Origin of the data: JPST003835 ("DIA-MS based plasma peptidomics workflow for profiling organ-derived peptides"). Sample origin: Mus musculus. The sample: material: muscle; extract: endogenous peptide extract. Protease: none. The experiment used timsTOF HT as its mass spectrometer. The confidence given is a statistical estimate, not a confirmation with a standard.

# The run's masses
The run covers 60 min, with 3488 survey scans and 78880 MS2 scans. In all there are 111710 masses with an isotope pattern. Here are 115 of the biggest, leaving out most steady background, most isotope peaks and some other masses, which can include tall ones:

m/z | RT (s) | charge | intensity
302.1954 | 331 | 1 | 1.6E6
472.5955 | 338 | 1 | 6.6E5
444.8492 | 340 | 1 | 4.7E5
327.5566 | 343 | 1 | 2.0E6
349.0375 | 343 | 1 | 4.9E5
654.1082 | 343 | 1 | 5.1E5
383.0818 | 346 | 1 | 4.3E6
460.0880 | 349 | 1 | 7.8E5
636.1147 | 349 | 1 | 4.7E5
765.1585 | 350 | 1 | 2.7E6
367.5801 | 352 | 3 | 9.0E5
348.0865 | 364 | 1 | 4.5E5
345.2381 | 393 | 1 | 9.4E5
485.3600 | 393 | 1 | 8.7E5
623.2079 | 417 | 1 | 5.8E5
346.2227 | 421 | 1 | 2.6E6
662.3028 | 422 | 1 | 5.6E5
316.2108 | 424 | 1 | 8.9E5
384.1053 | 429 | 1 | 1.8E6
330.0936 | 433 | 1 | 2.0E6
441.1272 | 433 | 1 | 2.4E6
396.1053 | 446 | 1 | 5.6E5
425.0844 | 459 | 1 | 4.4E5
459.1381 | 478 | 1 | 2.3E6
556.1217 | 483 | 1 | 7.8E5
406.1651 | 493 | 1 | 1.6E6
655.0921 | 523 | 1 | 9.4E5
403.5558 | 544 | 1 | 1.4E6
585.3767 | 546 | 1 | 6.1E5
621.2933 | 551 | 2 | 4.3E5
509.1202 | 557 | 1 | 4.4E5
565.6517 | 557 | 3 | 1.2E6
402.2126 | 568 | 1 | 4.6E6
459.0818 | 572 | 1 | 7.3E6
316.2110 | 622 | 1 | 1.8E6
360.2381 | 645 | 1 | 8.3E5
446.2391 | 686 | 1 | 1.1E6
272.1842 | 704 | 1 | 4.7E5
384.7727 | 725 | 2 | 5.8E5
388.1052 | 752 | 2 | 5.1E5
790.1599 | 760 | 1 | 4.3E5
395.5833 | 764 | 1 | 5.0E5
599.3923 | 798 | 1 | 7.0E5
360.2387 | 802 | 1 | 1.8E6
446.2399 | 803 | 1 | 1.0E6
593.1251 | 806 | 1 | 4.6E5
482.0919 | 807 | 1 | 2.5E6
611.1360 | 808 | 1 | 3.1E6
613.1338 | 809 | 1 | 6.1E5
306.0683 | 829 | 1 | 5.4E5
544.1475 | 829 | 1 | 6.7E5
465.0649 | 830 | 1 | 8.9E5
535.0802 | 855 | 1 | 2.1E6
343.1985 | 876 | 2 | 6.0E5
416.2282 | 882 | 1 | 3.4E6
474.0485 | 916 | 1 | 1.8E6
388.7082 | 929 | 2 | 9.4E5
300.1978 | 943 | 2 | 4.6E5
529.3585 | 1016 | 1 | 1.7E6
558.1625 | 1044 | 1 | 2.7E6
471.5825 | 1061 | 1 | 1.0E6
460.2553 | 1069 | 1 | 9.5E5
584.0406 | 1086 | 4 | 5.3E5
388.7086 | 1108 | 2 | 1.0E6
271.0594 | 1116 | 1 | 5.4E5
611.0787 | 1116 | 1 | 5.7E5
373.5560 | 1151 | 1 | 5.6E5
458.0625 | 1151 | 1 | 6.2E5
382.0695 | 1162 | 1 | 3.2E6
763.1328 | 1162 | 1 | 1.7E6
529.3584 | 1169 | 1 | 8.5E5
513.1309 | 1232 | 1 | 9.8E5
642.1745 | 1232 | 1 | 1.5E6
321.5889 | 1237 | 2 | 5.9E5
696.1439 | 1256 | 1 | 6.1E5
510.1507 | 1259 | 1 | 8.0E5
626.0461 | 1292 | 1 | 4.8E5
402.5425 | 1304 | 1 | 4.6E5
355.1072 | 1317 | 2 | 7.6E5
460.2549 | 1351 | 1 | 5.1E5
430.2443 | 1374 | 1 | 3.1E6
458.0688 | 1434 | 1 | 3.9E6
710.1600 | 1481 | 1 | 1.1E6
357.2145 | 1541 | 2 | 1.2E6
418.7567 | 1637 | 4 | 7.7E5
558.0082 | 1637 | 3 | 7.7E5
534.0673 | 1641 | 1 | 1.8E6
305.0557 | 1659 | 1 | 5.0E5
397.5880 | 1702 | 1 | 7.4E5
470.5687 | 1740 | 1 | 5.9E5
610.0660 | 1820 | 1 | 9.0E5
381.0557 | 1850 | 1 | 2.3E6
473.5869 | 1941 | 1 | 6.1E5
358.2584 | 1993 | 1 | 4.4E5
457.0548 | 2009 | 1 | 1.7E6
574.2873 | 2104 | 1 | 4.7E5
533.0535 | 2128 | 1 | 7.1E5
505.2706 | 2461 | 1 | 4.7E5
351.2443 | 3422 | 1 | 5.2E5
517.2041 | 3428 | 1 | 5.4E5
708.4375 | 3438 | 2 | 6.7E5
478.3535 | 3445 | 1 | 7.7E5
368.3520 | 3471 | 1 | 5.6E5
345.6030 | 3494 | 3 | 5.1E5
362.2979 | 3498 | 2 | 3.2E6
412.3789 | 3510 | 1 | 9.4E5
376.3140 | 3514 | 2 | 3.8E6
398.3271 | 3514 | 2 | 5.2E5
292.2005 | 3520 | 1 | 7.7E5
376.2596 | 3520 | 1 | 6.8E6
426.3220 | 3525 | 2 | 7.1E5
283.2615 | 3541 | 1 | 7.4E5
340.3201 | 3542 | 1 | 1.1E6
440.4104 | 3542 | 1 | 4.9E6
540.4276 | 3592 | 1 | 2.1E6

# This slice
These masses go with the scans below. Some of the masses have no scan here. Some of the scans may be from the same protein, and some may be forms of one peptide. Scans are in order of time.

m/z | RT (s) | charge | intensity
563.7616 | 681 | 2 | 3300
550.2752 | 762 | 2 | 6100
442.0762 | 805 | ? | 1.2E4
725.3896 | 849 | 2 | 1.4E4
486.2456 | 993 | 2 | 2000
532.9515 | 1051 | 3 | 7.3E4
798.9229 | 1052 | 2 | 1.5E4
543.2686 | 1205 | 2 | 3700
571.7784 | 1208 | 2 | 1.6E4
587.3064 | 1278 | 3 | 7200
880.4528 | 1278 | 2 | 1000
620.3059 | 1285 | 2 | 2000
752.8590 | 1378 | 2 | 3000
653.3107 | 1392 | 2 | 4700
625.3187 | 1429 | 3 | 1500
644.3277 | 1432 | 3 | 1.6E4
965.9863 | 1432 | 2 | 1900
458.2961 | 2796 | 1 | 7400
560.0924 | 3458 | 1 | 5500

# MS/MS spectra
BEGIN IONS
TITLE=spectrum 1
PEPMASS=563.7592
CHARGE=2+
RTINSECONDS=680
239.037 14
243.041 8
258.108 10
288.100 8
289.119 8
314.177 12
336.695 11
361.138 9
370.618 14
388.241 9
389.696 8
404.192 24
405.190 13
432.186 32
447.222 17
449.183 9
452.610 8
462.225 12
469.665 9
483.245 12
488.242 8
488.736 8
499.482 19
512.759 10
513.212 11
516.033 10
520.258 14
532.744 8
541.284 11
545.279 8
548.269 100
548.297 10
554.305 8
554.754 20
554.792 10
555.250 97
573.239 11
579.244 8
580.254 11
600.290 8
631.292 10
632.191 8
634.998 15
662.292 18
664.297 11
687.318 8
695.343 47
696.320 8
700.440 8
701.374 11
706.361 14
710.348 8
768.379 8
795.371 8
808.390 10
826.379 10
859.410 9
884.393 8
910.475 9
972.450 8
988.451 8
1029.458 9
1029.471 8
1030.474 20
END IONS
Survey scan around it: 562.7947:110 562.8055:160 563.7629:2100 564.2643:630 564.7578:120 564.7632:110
Marked peaks:
m/z 447.222: y5
m/z 548.269: y6
m/z 695.343: y7
m/z 972.450: y9
m/z 1029.458: y10
m/z 432.186: b4
m/z 808.390: b7
m/z 662.292: b6-H2O
m/z 488.242: b10-H2O^2
m/z 488.736: b10-NH3^2
m/z 404.192: a4
m/z 554.754: prec-H2O^2
m/z 555.250: prec-NH3^2
Candidate sequences:
* PGNYFTKGGAD - 99%
Protein: Semenoclotin (Q62216)

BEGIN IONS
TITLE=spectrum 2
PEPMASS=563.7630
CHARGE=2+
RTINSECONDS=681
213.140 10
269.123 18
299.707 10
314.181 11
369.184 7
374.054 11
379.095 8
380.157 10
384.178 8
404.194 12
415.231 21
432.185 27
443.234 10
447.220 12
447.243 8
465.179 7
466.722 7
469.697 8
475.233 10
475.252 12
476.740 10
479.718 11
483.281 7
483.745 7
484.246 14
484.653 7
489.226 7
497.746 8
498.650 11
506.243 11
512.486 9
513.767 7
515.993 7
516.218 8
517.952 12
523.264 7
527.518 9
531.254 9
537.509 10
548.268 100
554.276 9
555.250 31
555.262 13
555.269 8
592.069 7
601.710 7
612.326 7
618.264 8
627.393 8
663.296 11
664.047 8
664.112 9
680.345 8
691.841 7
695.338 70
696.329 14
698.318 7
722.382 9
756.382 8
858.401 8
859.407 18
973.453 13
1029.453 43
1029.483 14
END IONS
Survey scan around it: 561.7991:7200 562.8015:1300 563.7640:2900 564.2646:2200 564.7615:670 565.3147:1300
Same precursor as scan 1 and at about the same time. The peaks in common include that scan's b4, y5, y6 and y7.
Marked peaks:
m/z 447.220: y5
m/z 548.268: y6
m/z 695.338: y7
m/z 858.401: y8
m/z 269.123: b3
m/z 432.185: b4
m/z 404.194: a4
m/z 555.250: prec-NH3^2
m/z 314.181: int. KGGA
Candidate sequences:
* PGNYFTKGGAD - 99%
Protein: Semenoclotin (Q62216)

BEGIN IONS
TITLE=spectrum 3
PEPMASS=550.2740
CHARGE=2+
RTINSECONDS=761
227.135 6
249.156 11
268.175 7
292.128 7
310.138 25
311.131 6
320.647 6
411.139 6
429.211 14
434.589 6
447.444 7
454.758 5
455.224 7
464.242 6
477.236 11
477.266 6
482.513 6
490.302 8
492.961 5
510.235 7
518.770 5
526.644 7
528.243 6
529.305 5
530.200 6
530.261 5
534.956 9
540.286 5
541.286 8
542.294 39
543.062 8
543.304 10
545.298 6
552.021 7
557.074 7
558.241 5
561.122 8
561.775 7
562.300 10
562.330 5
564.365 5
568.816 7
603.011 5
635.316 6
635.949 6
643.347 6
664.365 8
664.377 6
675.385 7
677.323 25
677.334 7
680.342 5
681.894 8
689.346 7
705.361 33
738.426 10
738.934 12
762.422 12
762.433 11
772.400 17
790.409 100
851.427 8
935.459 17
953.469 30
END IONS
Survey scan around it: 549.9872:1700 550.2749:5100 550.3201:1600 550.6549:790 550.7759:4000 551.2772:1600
Marked peaks:
m/z 310.138: y2
m/z 851.427: y8
m/z 562.300: b6
m/z 677.323: b7
m/z 790.409: b8
m/z 953.469: b9
m/z 477.236: b9^2
m/z 292.128: y2-H2O
m/z 772.400: b8-H2O
m/z 935.459: b9-H2O
Candidate sequences:
* FTKGGADLYQ - 99%
Protein: Semenoclotin (Q62216)

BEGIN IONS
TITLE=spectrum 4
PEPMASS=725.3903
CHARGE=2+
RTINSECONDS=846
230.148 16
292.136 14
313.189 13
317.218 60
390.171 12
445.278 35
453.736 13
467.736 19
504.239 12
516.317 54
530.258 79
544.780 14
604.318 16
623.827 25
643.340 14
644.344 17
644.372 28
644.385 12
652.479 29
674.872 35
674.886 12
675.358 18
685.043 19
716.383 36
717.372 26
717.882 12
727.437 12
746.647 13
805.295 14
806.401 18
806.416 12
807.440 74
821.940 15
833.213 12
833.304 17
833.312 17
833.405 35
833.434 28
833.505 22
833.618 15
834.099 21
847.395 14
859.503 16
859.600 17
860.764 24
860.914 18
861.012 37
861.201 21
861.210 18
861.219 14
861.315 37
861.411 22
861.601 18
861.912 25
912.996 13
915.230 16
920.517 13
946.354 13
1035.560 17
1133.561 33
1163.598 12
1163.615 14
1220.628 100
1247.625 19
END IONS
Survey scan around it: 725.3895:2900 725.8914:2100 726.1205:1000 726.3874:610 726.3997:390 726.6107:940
Marked peaks:
m/z 317.218: y3
m/z 445.278: y4
m/z 516.317: y5
m/z 644.372: y6
m/z 807.440: y7
m/z 920.517: y8
m/z 1035.560: y9
m/z 1163.598: y11
m/z 1220.628: y12
m/z 674.872: y13^2
m/z 230.148: b2
m/z 530.258: b6
m/z 643.340: b7
m/z 806.401: b8
m/z 467.736: b9^2
m/z 1133.561: b11
m/z 623.827: b12^2
m/z 544.780: y10-H2O^2
m/z 716.383: prec-H2O^2
m/z 313.189: int. AQL
Candidate sequences:
* TKGGADLYQAQLKG - 99%
Protein: Semenoclotin (Q62216)

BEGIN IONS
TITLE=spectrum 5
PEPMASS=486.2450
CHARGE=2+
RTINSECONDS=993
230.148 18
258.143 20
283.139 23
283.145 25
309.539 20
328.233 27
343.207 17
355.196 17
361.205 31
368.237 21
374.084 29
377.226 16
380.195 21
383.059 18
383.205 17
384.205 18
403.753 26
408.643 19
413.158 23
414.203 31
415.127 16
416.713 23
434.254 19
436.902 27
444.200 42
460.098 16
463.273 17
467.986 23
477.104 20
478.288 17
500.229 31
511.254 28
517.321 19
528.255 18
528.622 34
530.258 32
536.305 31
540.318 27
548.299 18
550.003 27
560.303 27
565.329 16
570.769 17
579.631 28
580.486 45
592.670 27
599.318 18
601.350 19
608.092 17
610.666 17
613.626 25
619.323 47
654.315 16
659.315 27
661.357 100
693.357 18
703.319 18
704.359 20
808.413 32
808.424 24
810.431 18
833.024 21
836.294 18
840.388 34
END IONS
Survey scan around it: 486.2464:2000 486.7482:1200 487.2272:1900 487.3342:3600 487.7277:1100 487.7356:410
Marked peaks:
m/z 560.303: y6
m/z 661.357: y7
m/z 808.424: y8
m/z 654.315: b6
m/z 840.388: b8
m/z 414.203: y5-H2O
m/z 283.145: a2
Candidate sequences:
* YFTKGGADL - 99%
Protein: Semenoclotin (Q62216)

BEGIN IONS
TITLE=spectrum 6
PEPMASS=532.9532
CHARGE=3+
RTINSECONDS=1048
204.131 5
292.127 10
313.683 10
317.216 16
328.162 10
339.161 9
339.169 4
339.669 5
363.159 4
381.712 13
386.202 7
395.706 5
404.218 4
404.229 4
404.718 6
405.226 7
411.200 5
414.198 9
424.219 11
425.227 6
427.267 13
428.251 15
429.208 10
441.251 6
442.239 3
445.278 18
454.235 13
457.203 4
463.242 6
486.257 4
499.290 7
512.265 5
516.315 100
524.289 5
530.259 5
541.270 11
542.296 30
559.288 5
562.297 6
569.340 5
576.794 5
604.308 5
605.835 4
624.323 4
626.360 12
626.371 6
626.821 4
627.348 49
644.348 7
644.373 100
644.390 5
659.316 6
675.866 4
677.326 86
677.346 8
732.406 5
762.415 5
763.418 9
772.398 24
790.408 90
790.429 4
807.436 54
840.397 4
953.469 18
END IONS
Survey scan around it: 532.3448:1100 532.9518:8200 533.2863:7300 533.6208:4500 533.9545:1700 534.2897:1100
Relative to scan 4, the neutral mass is about 147.07 Da heavier. Shared peaks include that scan's y3, y4, y5, y6 and y7. Moved by the same mass, divided by the ion's charge: scan 4's b6 to 677.326 (b7 here), b7 to 790.408 (b8 here), b8 to 953.469 (b9 here), b9^2 to 541.270 (b10^2 here).
Marked peaks:
m/z 204.131: y2
m/z 317.216: y3
m/z 445.278: y4
m/z 516.315: y5
m/z 644.373: y6
m/z 807.436: y7
m/z 404.218: y7^2
m/z 562.297: b6
m/z 677.326: b7
m/z 339.169: b7^2
m/z 790.408: b8
m/z 395.706: b8^2
m/z 953.469: b9
m/z 541.270: b10^2
m/z 576.794: b11^2
m/z 427.267: y4-H2O
m/z 428.251: y4-NH3
m/z 499.290: y5-NH3
m/z 627.348: y6-NH3
m/z 659.316: b7-H2O
m/z 772.398: b8-H2O
m/z 762.415: a8
m/z 292.127: int. YQ
m/z 328.162: int. QAQ
Candidate sequences:
* FTKGGADLYQAQLKG - 99%
Protein: Semenoclotin (Q62216)

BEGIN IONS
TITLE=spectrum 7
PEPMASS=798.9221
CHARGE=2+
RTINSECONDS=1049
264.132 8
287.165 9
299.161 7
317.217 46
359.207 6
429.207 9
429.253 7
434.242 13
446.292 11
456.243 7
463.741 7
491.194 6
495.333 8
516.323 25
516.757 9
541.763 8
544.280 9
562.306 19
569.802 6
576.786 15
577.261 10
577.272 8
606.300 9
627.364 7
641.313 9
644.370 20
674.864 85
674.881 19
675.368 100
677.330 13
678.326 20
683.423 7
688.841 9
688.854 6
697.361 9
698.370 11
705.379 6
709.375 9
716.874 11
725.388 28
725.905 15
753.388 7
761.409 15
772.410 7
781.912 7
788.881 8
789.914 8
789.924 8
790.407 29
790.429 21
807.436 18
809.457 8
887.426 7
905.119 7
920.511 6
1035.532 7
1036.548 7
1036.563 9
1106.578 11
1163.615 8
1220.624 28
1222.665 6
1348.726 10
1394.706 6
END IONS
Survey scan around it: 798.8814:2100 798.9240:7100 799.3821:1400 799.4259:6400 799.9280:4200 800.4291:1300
Same neutral mass as scan 6, in a different charge state and at about the same time. Recurring here: scan 6's b6, b7, b8, b11^2, y3, y5, y6 and y7.
Marked peaks:
m/z 317.217: y3
m/z 516.323: y5
m/z 644.370: y6
m/z 807.436: y7
m/z 920.511: y8
m/z 1035.532: y9
m/z 1106.578: y10
m/z 1163.615: y11
m/z 1220.624: y12
m/z 1348.726: y13
m/z 674.864: y13^2
m/z 725.388: y14^2
m/z 434.242: b4
m/z 562.306: b6
m/z 677.330: b7
m/z 790.407: b8
m/z 576.786: b11^2
m/z 697.361: b13^2
m/z 761.409: b14^2
m/z 716.874: y14-NH3^2
m/z 359.207: b3-H2O
m/z 544.280: b6-H2O
m/z 772.410: b8-H2O
m/z 688.841: b13-NH3^2
m/z 789.914: prec-H2O^2
m/z 675.368: y13^2 M+1
Candidate sequences:
* FTKGGADLYQAQLKG - 99%
Protein: Semenoclotin (Q62216)

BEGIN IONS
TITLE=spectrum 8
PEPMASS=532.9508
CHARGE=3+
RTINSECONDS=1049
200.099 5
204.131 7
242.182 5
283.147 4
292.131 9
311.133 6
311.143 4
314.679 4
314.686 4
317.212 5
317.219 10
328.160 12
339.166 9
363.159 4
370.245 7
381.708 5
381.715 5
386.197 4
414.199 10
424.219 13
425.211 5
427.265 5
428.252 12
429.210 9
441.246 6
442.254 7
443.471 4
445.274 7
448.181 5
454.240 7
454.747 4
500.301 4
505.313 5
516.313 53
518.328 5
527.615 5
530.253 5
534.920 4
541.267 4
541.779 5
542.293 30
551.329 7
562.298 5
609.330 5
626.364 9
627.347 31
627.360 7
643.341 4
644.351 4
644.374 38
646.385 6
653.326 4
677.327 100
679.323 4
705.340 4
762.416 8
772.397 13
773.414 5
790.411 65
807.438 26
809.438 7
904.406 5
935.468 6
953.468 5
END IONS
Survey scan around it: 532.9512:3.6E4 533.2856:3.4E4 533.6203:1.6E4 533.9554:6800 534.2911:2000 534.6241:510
Same neutral mass as scan 7, in a different charge state and at about the same time. The peaks in common include that scan's b6, b7, b8, y3, y5, y6 and y7.
Marked peaks:
m/z 204.131: y2
m/z 317.219: y3
m/z 445.274: y4
m/z 516.313: y5
m/z 644.374: y6
m/z 807.438: y7
m/z 562.298: b6
m/z 677.327: b7
m/z 339.166: b7^2
m/z 790.411: b8
m/z 953.468: b9
m/z 541.267: b10^2
m/z 427.265: y4-H2O
m/z 428.252: y4-NH3
m/z 627.347: y6-NH3
m/z 772.397: b8-H2O
m/z 935.468: b9-H2O
m/z 762.416: a8
m/z 292.131: int. YQ
m/z 328.160: int. QAQ
m/z 370.245: int. QLK
m/z 441.246: int. QAQL
Candidate sequences:
* FTKGGADLYQAQLKG - 99%
Protein: Semenoclotin (Q62216)

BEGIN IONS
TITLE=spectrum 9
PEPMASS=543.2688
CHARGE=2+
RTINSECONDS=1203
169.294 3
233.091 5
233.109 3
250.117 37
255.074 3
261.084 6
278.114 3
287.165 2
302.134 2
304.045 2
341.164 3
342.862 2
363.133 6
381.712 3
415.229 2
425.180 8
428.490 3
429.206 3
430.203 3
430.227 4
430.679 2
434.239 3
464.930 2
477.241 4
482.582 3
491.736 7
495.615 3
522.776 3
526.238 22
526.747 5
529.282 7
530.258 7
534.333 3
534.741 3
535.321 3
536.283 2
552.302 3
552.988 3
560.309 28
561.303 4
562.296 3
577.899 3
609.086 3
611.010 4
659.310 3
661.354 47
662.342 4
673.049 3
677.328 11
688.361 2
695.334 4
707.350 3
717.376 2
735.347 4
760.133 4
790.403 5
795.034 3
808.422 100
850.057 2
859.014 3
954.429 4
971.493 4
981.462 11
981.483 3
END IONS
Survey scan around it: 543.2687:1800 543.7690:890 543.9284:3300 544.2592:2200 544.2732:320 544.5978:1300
Compared with scan 5, this peptide measures about 114.05 Da heavier. Shared peaks include scan 5's y6, y7 and y8. Moved by the same mass: that scan's b8 to 954.429 (b9 here).
Marked peaks:
m/z 560.309: y6
m/z 661.354: y7
m/z 808.422: y8
m/z 971.493: y9
m/z 278.114: b2
m/z 425.180: b3
m/z 526.238: b4
m/z 954.429: b9
m/z 790.403: y8-H2O
m/z 477.241: y9-H2O^2
m/z 261.084: b2-NH3
m/z 250.117: a2
m/z 434.239: int. FTKG
Candidate sequences:
* NYFTKGGADL - 99%
Protein: Semenoclotin (Q62216)

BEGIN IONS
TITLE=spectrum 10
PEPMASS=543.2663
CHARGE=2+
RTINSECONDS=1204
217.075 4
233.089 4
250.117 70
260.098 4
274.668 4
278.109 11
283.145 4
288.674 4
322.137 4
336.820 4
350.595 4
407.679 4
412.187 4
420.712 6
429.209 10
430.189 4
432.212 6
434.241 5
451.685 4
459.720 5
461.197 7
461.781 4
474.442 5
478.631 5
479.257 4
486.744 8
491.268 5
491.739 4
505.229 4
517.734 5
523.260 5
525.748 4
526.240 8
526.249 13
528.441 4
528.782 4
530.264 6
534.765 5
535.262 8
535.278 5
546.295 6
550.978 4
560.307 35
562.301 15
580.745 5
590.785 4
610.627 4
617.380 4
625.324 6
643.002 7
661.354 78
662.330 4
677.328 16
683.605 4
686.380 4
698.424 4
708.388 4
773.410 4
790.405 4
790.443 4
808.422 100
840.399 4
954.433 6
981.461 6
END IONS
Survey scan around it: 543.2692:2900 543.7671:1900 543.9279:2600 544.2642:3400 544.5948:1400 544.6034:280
Same precursor as scan 9 and at about the same time. The peaks in common include scan 9's b4, b9, y6, y7 and y8.
Marked peaks:
m/z 432.212: y5
m/z 560.307: y6
m/z 661.354: y7
m/z 808.422: y8
m/z 526.240: b4
m/z 954.433: b9
m/z 790.405: y8-H2O
m/z 250.117: a2
m/z 412.187: int. YFT
m/z 434.241: int. FTKG
Candidate sequences:
* NYFTKGGADL - 99%
Protein: Semenoclotin (Q62216)

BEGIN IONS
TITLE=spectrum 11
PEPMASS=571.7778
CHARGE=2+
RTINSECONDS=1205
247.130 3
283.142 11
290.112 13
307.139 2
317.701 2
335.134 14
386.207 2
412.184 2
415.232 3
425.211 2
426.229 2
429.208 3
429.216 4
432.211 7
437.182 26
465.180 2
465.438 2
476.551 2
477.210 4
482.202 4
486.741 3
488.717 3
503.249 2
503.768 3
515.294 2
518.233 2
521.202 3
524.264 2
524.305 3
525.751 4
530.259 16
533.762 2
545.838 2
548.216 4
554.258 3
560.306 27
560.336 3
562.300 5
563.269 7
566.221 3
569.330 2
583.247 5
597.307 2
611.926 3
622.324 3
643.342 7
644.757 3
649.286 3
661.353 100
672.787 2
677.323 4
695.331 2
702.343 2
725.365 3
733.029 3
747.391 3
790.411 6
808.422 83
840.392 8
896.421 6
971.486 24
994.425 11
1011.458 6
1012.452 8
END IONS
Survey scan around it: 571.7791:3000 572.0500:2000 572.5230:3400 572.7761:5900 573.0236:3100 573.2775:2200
Compared with scan 9, the neutral mass is about 57.02 Da heavier. The peaks in common include scan 9's y6, y7, y8 and y9. Shifted by that mass: scan 9's b2 to 335.134 (b3 here), b3 to 482.202 (b4 here), b4 to 583.247 (b5 here), b9 to 1011.458 (b10 here).
Marked peaks:
m/z 247.130: y2
m/z 432.211: y5
m/z 560.306: y6
m/z 661.353: y7
m/z 808.422: y8
m/z 971.486: y9
m/z 335.134: b3
m/z 482.202: b4
m/z 583.247: b5
m/z 896.421: b9
m/z 1011.458: b10
m/z 643.342: y7-H2O
m/z 790.411: y8-H2O
m/z 465.180: b4-NH3
m/z 566.221: b5-NH3
m/z 994.425: b10-NH3
m/z 307.139: a3
m/z 563.269: prec-NH3^2
Candidate sequences:
* GNYFTKGGADL - 99%
Protein: Semenoclotin (Q62216)

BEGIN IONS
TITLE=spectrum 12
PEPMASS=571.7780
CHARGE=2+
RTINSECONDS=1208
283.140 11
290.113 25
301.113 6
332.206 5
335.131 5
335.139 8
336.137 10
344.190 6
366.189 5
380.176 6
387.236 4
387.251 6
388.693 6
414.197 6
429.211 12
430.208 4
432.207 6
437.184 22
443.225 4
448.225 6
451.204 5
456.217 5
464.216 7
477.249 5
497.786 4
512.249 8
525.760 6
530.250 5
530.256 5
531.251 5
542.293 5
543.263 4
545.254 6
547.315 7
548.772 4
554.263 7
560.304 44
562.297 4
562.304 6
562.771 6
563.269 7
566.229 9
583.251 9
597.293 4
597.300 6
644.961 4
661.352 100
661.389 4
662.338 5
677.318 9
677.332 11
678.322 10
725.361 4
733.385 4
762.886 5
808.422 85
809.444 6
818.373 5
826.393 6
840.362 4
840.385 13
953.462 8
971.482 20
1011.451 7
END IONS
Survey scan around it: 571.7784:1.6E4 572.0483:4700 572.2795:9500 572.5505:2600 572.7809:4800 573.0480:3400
Same precursor as scan 11 and at about the same time. Shared peaks include that scan's b3, b5, b10, y5, y6, y7, y8 and y9.
Marked peaks:
m/z 432.207: y5
m/z 560.304: y6
m/z 661.352: y7
m/z 808.422: y8
m/z 971.482: y9
m/z 543.263: y10^2
m/z 335.131: b3
m/z 583.251: b5
m/z 1011.451: b10
m/z 414.197: y5-H2O
m/z 542.293: y6-H2O
m/z 953.462: y9-H2O
m/z 566.229: b5-NH3
m/z 562.771: prec-H2O^2
m/z 563.269: prec-NH3^2
m/z 301.113: int. GGAD
m/z 344.190: int. TKGG
Candidate sequences:
* GNYFTKGGADL - 99%
Protein: Semenoclotin (Q62216)

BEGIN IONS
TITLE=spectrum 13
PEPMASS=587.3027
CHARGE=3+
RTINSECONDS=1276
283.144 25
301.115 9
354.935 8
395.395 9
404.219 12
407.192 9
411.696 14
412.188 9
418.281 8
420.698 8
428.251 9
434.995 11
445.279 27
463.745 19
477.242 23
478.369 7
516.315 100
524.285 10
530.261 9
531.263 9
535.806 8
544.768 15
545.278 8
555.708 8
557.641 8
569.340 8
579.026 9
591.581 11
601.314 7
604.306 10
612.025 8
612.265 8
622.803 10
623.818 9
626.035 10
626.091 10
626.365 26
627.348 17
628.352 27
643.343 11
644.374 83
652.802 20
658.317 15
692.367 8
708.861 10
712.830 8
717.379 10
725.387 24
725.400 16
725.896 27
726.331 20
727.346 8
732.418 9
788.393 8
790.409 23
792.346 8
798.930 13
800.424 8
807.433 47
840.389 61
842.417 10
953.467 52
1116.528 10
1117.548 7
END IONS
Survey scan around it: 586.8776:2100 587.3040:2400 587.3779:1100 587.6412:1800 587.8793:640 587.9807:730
Relative to scan 6, this peptide measures about 163.05 Da heavier. Shared peaks include scan 6's y4, y5, y6, y7 and y7^2. Shifted by that mass, divided by the ion's charge: scan 6's b7 to 840.389 (b8 here), b7^2 to 420.698 (b8^2 here), b8 to 953.467 (b9 here), b8^2 to 477.242 (b9^2 here), b9 to 1116.528 (b10 here).
Marked peaks:
m/z 445.279: y4
m/z 516.315: y5
m/z 644.374: y6
m/z 807.433: y7
m/z 404.219: y7^2
m/z 725.387: y14^2
m/z 798.930: y15^2
m/z 412.188: b3
m/z 840.389: b8
m/z 420.698: b8^2
m/z 953.467: b9
m/z 477.242: b9^2
m/z 1116.528: b10
m/z 622.803: b11^2
m/z 658.317: b12^2
m/z 428.251: y4-NH3
m/z 627.348: y6-NH3
m/z 790.409: y7-NH3
m/z 545.278: y10-NH3^2
m/z 411.696: b8-H2O^2
m/z 283.144: a2
m/z 301.115: int. GGAD
Candidate sequences:
* YFTKGGADLYQAQLKG - 99%
Protein: Semenoclotin (Q62216)

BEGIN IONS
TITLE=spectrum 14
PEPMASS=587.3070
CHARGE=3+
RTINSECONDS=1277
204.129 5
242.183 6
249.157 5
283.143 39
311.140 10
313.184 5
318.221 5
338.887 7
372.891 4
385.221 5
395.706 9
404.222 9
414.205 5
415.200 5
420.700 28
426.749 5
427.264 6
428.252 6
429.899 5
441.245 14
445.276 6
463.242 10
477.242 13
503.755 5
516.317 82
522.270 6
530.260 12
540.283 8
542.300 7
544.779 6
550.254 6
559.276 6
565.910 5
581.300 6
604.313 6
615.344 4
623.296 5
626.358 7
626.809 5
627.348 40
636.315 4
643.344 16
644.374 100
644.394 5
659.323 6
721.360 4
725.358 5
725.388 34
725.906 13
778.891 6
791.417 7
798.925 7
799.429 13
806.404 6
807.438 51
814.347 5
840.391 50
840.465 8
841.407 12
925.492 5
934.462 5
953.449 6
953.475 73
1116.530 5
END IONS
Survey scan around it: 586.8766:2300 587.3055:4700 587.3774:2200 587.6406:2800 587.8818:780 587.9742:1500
The same precursor as scan 13 and at about the same time. Recurring here: that scan's b10, y4, y5, y6, y7, y7^2, y14^2 and y15^2.
Marked peaks:
m/z 445.276: y4
m/z 516.317: y5
m/z 644.374: y6
m/z 807.438: y7
m/z 404.222: y7^2
m/z 725.388: y14^2
m/z 798.925: y15^2
m/z 311.140: b2
m/z 540.283: b4
m/z 725.358: b7
m/z 840.391: b8
m/z 420.700: b8^2
m/z 953.475: b9
m/z 477.242: b9^2
m/z 1116.530: b10
m/z 778.891: b14^2
m/z 427.264: y4-H2O
m/z 428.252: y4-NH3
m/z 627.348: y6-NH3
m/z 395.706: y7-NH3^2
m/z 522.270: b4-H2O
m/z 636.315: b6-H2O
m/z 550.254: b10-NH3^2
m/z 283.143: a2
m/z 581.300: prec-H2O^3
m/z 441.245: int. QAQL
Candidate sequences:
* YFTKGGADLYQAQLKG - 99%
Protein: Semenoclotin (Q62216)

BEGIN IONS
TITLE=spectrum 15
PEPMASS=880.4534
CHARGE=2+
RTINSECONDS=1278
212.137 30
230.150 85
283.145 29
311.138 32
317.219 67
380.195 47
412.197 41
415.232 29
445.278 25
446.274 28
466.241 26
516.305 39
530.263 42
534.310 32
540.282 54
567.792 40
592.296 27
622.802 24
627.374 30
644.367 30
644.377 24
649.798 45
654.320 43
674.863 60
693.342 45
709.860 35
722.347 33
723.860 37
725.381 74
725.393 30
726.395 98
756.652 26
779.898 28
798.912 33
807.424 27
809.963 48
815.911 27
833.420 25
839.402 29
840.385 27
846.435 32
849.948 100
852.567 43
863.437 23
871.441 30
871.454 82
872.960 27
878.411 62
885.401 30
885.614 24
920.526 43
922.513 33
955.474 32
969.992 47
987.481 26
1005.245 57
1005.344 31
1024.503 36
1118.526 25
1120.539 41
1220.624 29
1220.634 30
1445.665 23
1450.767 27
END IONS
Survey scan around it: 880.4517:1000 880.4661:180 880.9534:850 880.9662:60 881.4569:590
The same neutral mass as scan 13, at another charge and at about the same time. Recurring here: that scan's b8, b11^2, y4, y5, y6, y7, y14^2 and y15^2.
Marked peaks:
m/z 317.219: y3
m/z 445.278: y4
m/z 516.305: y5
m/z 644.377: y6
m/z 807.424: y7
m/z 920.526: y8
m/z 1220.624: y12
m/z 674.863: y13^2
m/z 725.393: y14^2
m/z 798.912: y15^2
m/z 311.138: b2
m/z 540.282: b4
m/z 654.320: b6
m/z 840.385: b8
m/z 622.802: b11^2
m/z 722.347: b13^2
m/z 649.798: b12-NH3^2
m/z 283.145: a2
m/z 871.454: prec-H2O^2
Candidate sequences:
* YFTKGGADLYQAQLKG - 99%
Protein: Semenoclotin (Q62216)

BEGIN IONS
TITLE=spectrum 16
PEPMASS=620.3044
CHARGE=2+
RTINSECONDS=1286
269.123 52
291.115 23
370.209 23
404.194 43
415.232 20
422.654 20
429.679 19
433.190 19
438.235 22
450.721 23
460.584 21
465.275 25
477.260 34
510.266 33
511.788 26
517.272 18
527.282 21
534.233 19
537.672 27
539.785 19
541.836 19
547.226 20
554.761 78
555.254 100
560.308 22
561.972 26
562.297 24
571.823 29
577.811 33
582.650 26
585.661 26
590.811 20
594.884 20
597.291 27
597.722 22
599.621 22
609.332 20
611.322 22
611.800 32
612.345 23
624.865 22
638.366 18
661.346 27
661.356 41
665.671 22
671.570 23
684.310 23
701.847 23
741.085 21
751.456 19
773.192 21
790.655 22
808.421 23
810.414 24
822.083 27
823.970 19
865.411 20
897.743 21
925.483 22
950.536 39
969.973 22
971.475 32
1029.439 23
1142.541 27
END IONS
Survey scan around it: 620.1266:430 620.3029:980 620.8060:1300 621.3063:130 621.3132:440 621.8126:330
Against scan 12, this peptide measures about 97.05 Da heavier. The peaks in common include scan 12's y6, y7, y8 and y9.
Marked peaks:
m/z 560.308: y6
m/z 661.356: y7
m/z 808.421: y8
m/z 971.475: y9
m/z 1142.541: y11
m/z 269.123: b3
m/z 865.411: b8
m/z 554.761: b11^2
m/z 611.800: prec-NH3^2
Candidate sequences:
* PGNYFTKGGADL - 99%
Protein: Semenoclotin (Q62216)

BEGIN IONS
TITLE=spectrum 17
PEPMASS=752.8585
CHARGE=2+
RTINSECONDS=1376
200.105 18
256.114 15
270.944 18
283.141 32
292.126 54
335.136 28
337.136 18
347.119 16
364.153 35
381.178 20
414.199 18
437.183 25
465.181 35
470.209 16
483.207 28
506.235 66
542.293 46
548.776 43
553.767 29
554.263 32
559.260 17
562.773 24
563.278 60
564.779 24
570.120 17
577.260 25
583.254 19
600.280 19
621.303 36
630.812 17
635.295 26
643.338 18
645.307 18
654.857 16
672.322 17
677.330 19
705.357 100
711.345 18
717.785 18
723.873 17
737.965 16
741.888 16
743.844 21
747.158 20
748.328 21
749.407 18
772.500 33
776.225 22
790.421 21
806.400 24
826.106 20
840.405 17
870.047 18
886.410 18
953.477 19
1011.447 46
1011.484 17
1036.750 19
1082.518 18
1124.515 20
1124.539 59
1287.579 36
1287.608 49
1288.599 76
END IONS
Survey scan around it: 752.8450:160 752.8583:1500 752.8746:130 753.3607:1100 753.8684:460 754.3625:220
Against scan 12, the neutral mass is about 362.16 Da heavier. Shared peaks include that scan's b3, b5 and b10.
Marked peaks:
m/z 381.178: y3
m/z 335.136: b3
m/z 583.254: b5
m/z 711.345: b6
m/z 1011.447: b10
m/z 506.235: b10^2
m/z 1124.539: b11
m/z 562.773: b11^2
m/z 1287.608: b12
m/z 200.105: y2-H2O
m/z 364.153: y3-NH3
m/z 465.181: b4-NH3
m/z 553.767: b11-H2O^2
m/z 554.263: b11-NH3^2
m/z 635.295: b12-H2O^2
m/z 743.844: prec-H2O^2
Candidate sequences:
* GNYFTKGGADLYQA - 90%
Protein: Semenoclotin (Q62216)

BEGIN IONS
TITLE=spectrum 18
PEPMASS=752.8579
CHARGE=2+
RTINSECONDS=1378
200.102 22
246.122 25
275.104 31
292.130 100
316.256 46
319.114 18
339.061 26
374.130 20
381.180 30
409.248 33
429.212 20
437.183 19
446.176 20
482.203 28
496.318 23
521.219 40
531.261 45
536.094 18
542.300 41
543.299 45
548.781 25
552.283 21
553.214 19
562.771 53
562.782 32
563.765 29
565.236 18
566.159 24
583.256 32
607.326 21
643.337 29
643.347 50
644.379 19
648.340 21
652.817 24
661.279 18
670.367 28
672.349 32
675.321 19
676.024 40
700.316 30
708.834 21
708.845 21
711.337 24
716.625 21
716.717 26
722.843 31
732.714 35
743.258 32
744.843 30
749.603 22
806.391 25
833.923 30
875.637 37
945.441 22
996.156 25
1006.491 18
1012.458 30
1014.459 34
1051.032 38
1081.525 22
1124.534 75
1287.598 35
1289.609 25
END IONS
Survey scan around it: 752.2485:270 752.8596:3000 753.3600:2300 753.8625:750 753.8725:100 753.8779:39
The same precursor as scan 17 and at about the same time. Recurring here: that scan's b5, b11, b11^2, b12 and y3.
Marked peaks:
m/z 381.180: y3
m/z 482.203: b4
m/z 583.256: b5
m/z 1124.534: b11
m/z 562.771: b11^2
m/z 1287.598: b12
m/z 200.102: y2-H2O
m/z 1006.491: y10-NH3
m/z 565.236: b5-H2O
Candidate sequences:
* GNYFTKGGADLYQA - 90%
Protein: Semenoclotin (Q62216)

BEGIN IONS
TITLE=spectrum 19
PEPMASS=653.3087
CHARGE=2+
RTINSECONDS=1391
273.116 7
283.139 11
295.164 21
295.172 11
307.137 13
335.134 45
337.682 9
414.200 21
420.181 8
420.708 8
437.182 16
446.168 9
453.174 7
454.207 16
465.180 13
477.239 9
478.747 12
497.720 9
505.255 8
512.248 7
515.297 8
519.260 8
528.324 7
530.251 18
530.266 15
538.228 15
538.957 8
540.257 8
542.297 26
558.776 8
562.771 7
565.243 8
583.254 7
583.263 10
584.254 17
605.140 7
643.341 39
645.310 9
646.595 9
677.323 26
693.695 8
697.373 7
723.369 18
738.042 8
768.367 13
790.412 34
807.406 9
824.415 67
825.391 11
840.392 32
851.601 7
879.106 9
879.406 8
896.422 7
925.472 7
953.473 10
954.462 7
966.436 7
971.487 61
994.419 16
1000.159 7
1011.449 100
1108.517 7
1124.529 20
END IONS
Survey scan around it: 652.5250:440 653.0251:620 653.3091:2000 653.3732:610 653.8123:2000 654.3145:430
Against scan 12, the neutral mass is about 163.06 Da heavier. Recurring here: scan 12's b3, b5 and b10. Moved by the same mass: that scan's y6 to 723.369 (y7 here), y7 to 824.415 (y8 here), y8 to 971.487 (y9 here).
Marked peaks:
m/z 295.164: y2
m/z 723.369: y7
m/z 824.415: y8
m/z 971.487: y9
m/z 335.134: b3
m/z 583.254: b5
m/z 768.367: b7
m/z 825.391: b8
m/z 896.422: b9
m/z 1011.449: b10
m/z 1124.529: b11
m/z 562.771: b11^2
m/z 953.473: y9-H2O
m/z 954.462: y9-NH3
m/z 477.239: y9-H2O^2
m/z 558.776: y10-H2O^2
m/z 465.180: b4-NH3
m/z 565.243: b5-H2O
m/z 879.406: b9-NH3
m/z 994.419: b10-NH3
m/z 497.720: b10-NH3^2
m/z 307.137: a3
Candidate sequences:
* GNYFTKGGADLY - 99%
Protein: Semenoclotin (Q62216)

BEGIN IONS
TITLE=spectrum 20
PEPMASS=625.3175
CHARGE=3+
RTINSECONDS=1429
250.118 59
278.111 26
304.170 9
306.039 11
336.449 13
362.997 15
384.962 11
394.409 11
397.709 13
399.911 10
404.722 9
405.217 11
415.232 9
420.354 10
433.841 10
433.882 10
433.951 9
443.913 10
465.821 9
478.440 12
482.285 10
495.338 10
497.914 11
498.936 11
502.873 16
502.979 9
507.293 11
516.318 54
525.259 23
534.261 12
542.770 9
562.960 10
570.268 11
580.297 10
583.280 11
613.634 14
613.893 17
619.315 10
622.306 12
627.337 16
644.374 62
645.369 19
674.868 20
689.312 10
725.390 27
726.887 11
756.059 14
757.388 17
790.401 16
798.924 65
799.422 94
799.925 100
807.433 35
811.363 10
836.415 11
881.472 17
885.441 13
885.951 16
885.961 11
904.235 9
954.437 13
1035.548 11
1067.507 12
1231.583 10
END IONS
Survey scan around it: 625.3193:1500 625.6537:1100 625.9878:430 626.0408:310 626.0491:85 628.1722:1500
Against scan 14, the neutral mass is about 114.03 Da heavier. Shared peaks include that scan's y5, y6, y7, y14^2 and y15^2. Moved by the same mass, divided by the ion's charge: that scan's b8 to 954.437 (b9 here), b9 to 1067.507 (b10 here), b9^2 to 534.261 (b10^2 here).
Marked peaks:
m/z 516.318: y5
m/z 644.374: y6
m/z 807.433: y7
m/z 1035.548: y9
m/z 674.868: y13^2
m/z 725.390: y14^2
m/z 798.924: y15^2
m/z 278.111: b2
m/z 954.437: b9
m/z 1067.507: b10
m/z 534.261: b10^2
m/z 627.337: y6-NH3
m/z 790.401: y7-NH3
m/z 525.259: b10-H2O^2
m/z 250.118: a2
m/z 619.315: prec-H2O^3
m/z 405.217: int. LYQ
m/z 799.422: y15^2 M+1
m/z 799.925: y15^2 M+2
Candidate sequences:
* NYFTKGGADLYQAQLKG - 98%
Protein: Semenoclotin (Q62216)

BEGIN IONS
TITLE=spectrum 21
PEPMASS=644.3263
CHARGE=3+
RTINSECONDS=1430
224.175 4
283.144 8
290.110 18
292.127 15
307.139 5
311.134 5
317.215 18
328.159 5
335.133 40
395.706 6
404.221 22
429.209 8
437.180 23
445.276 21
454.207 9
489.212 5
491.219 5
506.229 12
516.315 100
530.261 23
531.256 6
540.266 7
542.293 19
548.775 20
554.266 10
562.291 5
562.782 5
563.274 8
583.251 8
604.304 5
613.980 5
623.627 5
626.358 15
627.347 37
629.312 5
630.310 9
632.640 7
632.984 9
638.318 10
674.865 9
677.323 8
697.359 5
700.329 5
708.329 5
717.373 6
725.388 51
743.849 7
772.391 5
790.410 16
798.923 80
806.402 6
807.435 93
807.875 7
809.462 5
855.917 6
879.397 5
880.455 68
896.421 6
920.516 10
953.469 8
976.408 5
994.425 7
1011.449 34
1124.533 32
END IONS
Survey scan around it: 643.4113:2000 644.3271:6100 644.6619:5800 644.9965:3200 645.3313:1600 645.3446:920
Relative to scan 20, the neutral mass is about 57.03 Da heavier. Recurring here: scan 20's y5, y7, y13^2, y14^2 and y15^2. Moved by the same mass: that scan's b2 to 335.133 (b3 here), b9 to 1011.449 (b10 here), b10 to 1124.533 (b11 here).
Marked peaks:
m/z 317.215: y3
m/z 445.276: y4
m/z 516.315: y5
m/z 807.435: y7
m/z 404.221: y7^2
m/z 920.516: y8
m/z 674.865: y13^2
m/z 725.388: y14^2
m/z 798.923: y15^2
m/z 880.455: y16^2
m/z 335.133: b3
m/z 583.251: b5
m/z 896.421: b9
m/z 1011.449: b10
m/z 506.229: b10^2
m/z 1124.533: b11
m/z 708.329: b13^2
m/z 743.849: b14^2
m/z 807.875: b15^2
m/z 627.347: y6-NH3
m/z 790.410: y7-NH3
m/z 395.706: y7-NH3^2
m/z 879.397: b9-NH3
m/z 994.425: b10-NH3
m/z 554.266: b11-NH3^2
m/z 855.917: b16-NH3^2
m/z 307.139: a3
m/z 638.318: prec-H2O^3
m/z 292.127: int. YQ
m/z 328.159: int. QAQ
Candidate sequences:
* GNYFTKGGADLYQAQLKG - 99%
Protein: Semenoclotin (Q62216)

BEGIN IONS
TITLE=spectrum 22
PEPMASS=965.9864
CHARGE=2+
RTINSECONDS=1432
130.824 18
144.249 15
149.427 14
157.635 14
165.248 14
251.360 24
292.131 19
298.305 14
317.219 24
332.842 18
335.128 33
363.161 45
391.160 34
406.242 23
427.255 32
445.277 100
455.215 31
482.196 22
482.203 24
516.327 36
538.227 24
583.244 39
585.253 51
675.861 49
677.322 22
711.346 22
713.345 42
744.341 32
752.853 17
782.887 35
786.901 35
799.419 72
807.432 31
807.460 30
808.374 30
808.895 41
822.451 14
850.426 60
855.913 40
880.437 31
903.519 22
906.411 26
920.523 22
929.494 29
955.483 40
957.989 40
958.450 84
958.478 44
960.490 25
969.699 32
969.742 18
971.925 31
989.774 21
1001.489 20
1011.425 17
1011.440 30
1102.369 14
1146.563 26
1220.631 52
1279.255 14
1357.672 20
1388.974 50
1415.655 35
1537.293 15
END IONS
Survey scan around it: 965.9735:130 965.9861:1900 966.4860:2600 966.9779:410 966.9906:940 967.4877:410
Same neutral mass as scan 21, in a different charge state and at about the same time. The peaks in common include that scan's b5, b10, y3, y4, y7, y8 and y16^2.
Marked peaks:
m/z 317.219: y3
m/z 445.277: y4
m/z 807.432: y7
m/z 920.523: y8
m/z 1220.631: y12
m/z 880.437: y16^2
m/z 482.203: b4
m/z 583.244: b5
m/z 711.346: b6
m/z 1011.440: b10
m/z 1415.655: b13
m/z 1146.563: y11-NH3
m/z 808.374: b8-NH3
m/z 855.913: b16-NH3^2
Candidate sequences:
* GNYFTKGGADLYQAQLKG - 99%
Protein: Semenoclotin (Q62216)

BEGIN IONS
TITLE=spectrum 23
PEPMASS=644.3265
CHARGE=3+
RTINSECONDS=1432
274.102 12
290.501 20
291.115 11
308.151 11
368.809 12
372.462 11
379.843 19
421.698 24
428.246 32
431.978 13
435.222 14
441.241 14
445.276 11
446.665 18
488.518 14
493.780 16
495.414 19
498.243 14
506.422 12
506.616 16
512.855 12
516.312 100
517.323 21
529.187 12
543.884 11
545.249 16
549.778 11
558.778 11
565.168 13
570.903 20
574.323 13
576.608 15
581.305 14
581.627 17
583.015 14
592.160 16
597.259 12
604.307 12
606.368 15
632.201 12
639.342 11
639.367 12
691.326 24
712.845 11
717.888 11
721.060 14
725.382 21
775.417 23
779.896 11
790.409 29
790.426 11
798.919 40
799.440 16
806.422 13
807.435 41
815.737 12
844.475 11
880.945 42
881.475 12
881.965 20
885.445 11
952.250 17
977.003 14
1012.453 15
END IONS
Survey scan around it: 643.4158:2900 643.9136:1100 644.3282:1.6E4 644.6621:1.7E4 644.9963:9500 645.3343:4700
Same precursor as scan 21 and at about the same time. The peaks in common include scan 21's y4, y5, y7, y14^2 and y15^2.
Marked peaks:
m/z 445.276: y4
m/z 516.312: y5
m/z 807.435: y7
m/z 725.382: y14^2
m/z 798.919: y15^2
m/z 428.246: y4-NH3
m/z 790.409: y7-NH3
m/z 441.241: int. QAQL
Candidate sequences:
* GNYFTKGGADLYQAQLKG - 90%
Protein: Semenoclotin (Q62216)

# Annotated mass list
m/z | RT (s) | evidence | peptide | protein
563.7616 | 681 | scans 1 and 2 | PGNYFTKGGAD | Semenoclotin (Q62216)
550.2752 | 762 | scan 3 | FTKGGADLYQ | Semenoclotin (Q62216)
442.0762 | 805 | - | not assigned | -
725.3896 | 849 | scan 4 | TKGGADLYQAQLKG | Semenoclotin (Q62216)
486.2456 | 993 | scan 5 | YFTKGGADL | Semenoclotin (Q62216)
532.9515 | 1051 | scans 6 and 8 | FTKGGADLYQAQLKG | Semenoclotin (Q62216)
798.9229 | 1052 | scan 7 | FTKGGADLYQAQLKG | Semenoclotin (Q62216)
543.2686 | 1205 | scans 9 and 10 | NYFTKGGADL | Semenoclotin (Q62216)
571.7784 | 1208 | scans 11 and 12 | GNYFTKGGADL | Semenoclotin (Q62216)
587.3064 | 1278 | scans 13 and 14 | YFTKGGADLYQAQLKG | Semenoclotin (Q62216)
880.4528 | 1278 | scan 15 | YFTKGGADLYQAQLKG | Semenoclotin (Q62216)
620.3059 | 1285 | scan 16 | PGNYFTKGGADL | Semenoclotin (Q62216)
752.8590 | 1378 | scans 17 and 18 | GNYFTKGGADLYQA | Semenoclotin (Q62216)
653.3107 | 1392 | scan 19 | GNYFTKGGADLY | Semenoclotin (Q62216)
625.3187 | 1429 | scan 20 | NYFTKGGADLYQAQLKG | Semenoclotin (Q62216)
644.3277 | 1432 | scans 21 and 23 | GNYFTKGGADLYQAQLKG | Semenoclotin (Q62216)
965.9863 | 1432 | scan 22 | GNYFTKGGADLYQAQLKG | Semenoclotin (Q62216)
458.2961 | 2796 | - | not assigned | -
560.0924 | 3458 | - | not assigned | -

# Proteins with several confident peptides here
- Scans 1, 2, 3, 4, 5, 6, 7, 8, 9, 10, 11, 12, 13, 14, 15, 16, 17, 18, 19, 20, 21, 22 and 23: 13 peptides of Semenoclotin (Q62216). These scans cover residues 357-375 of its 375 residues.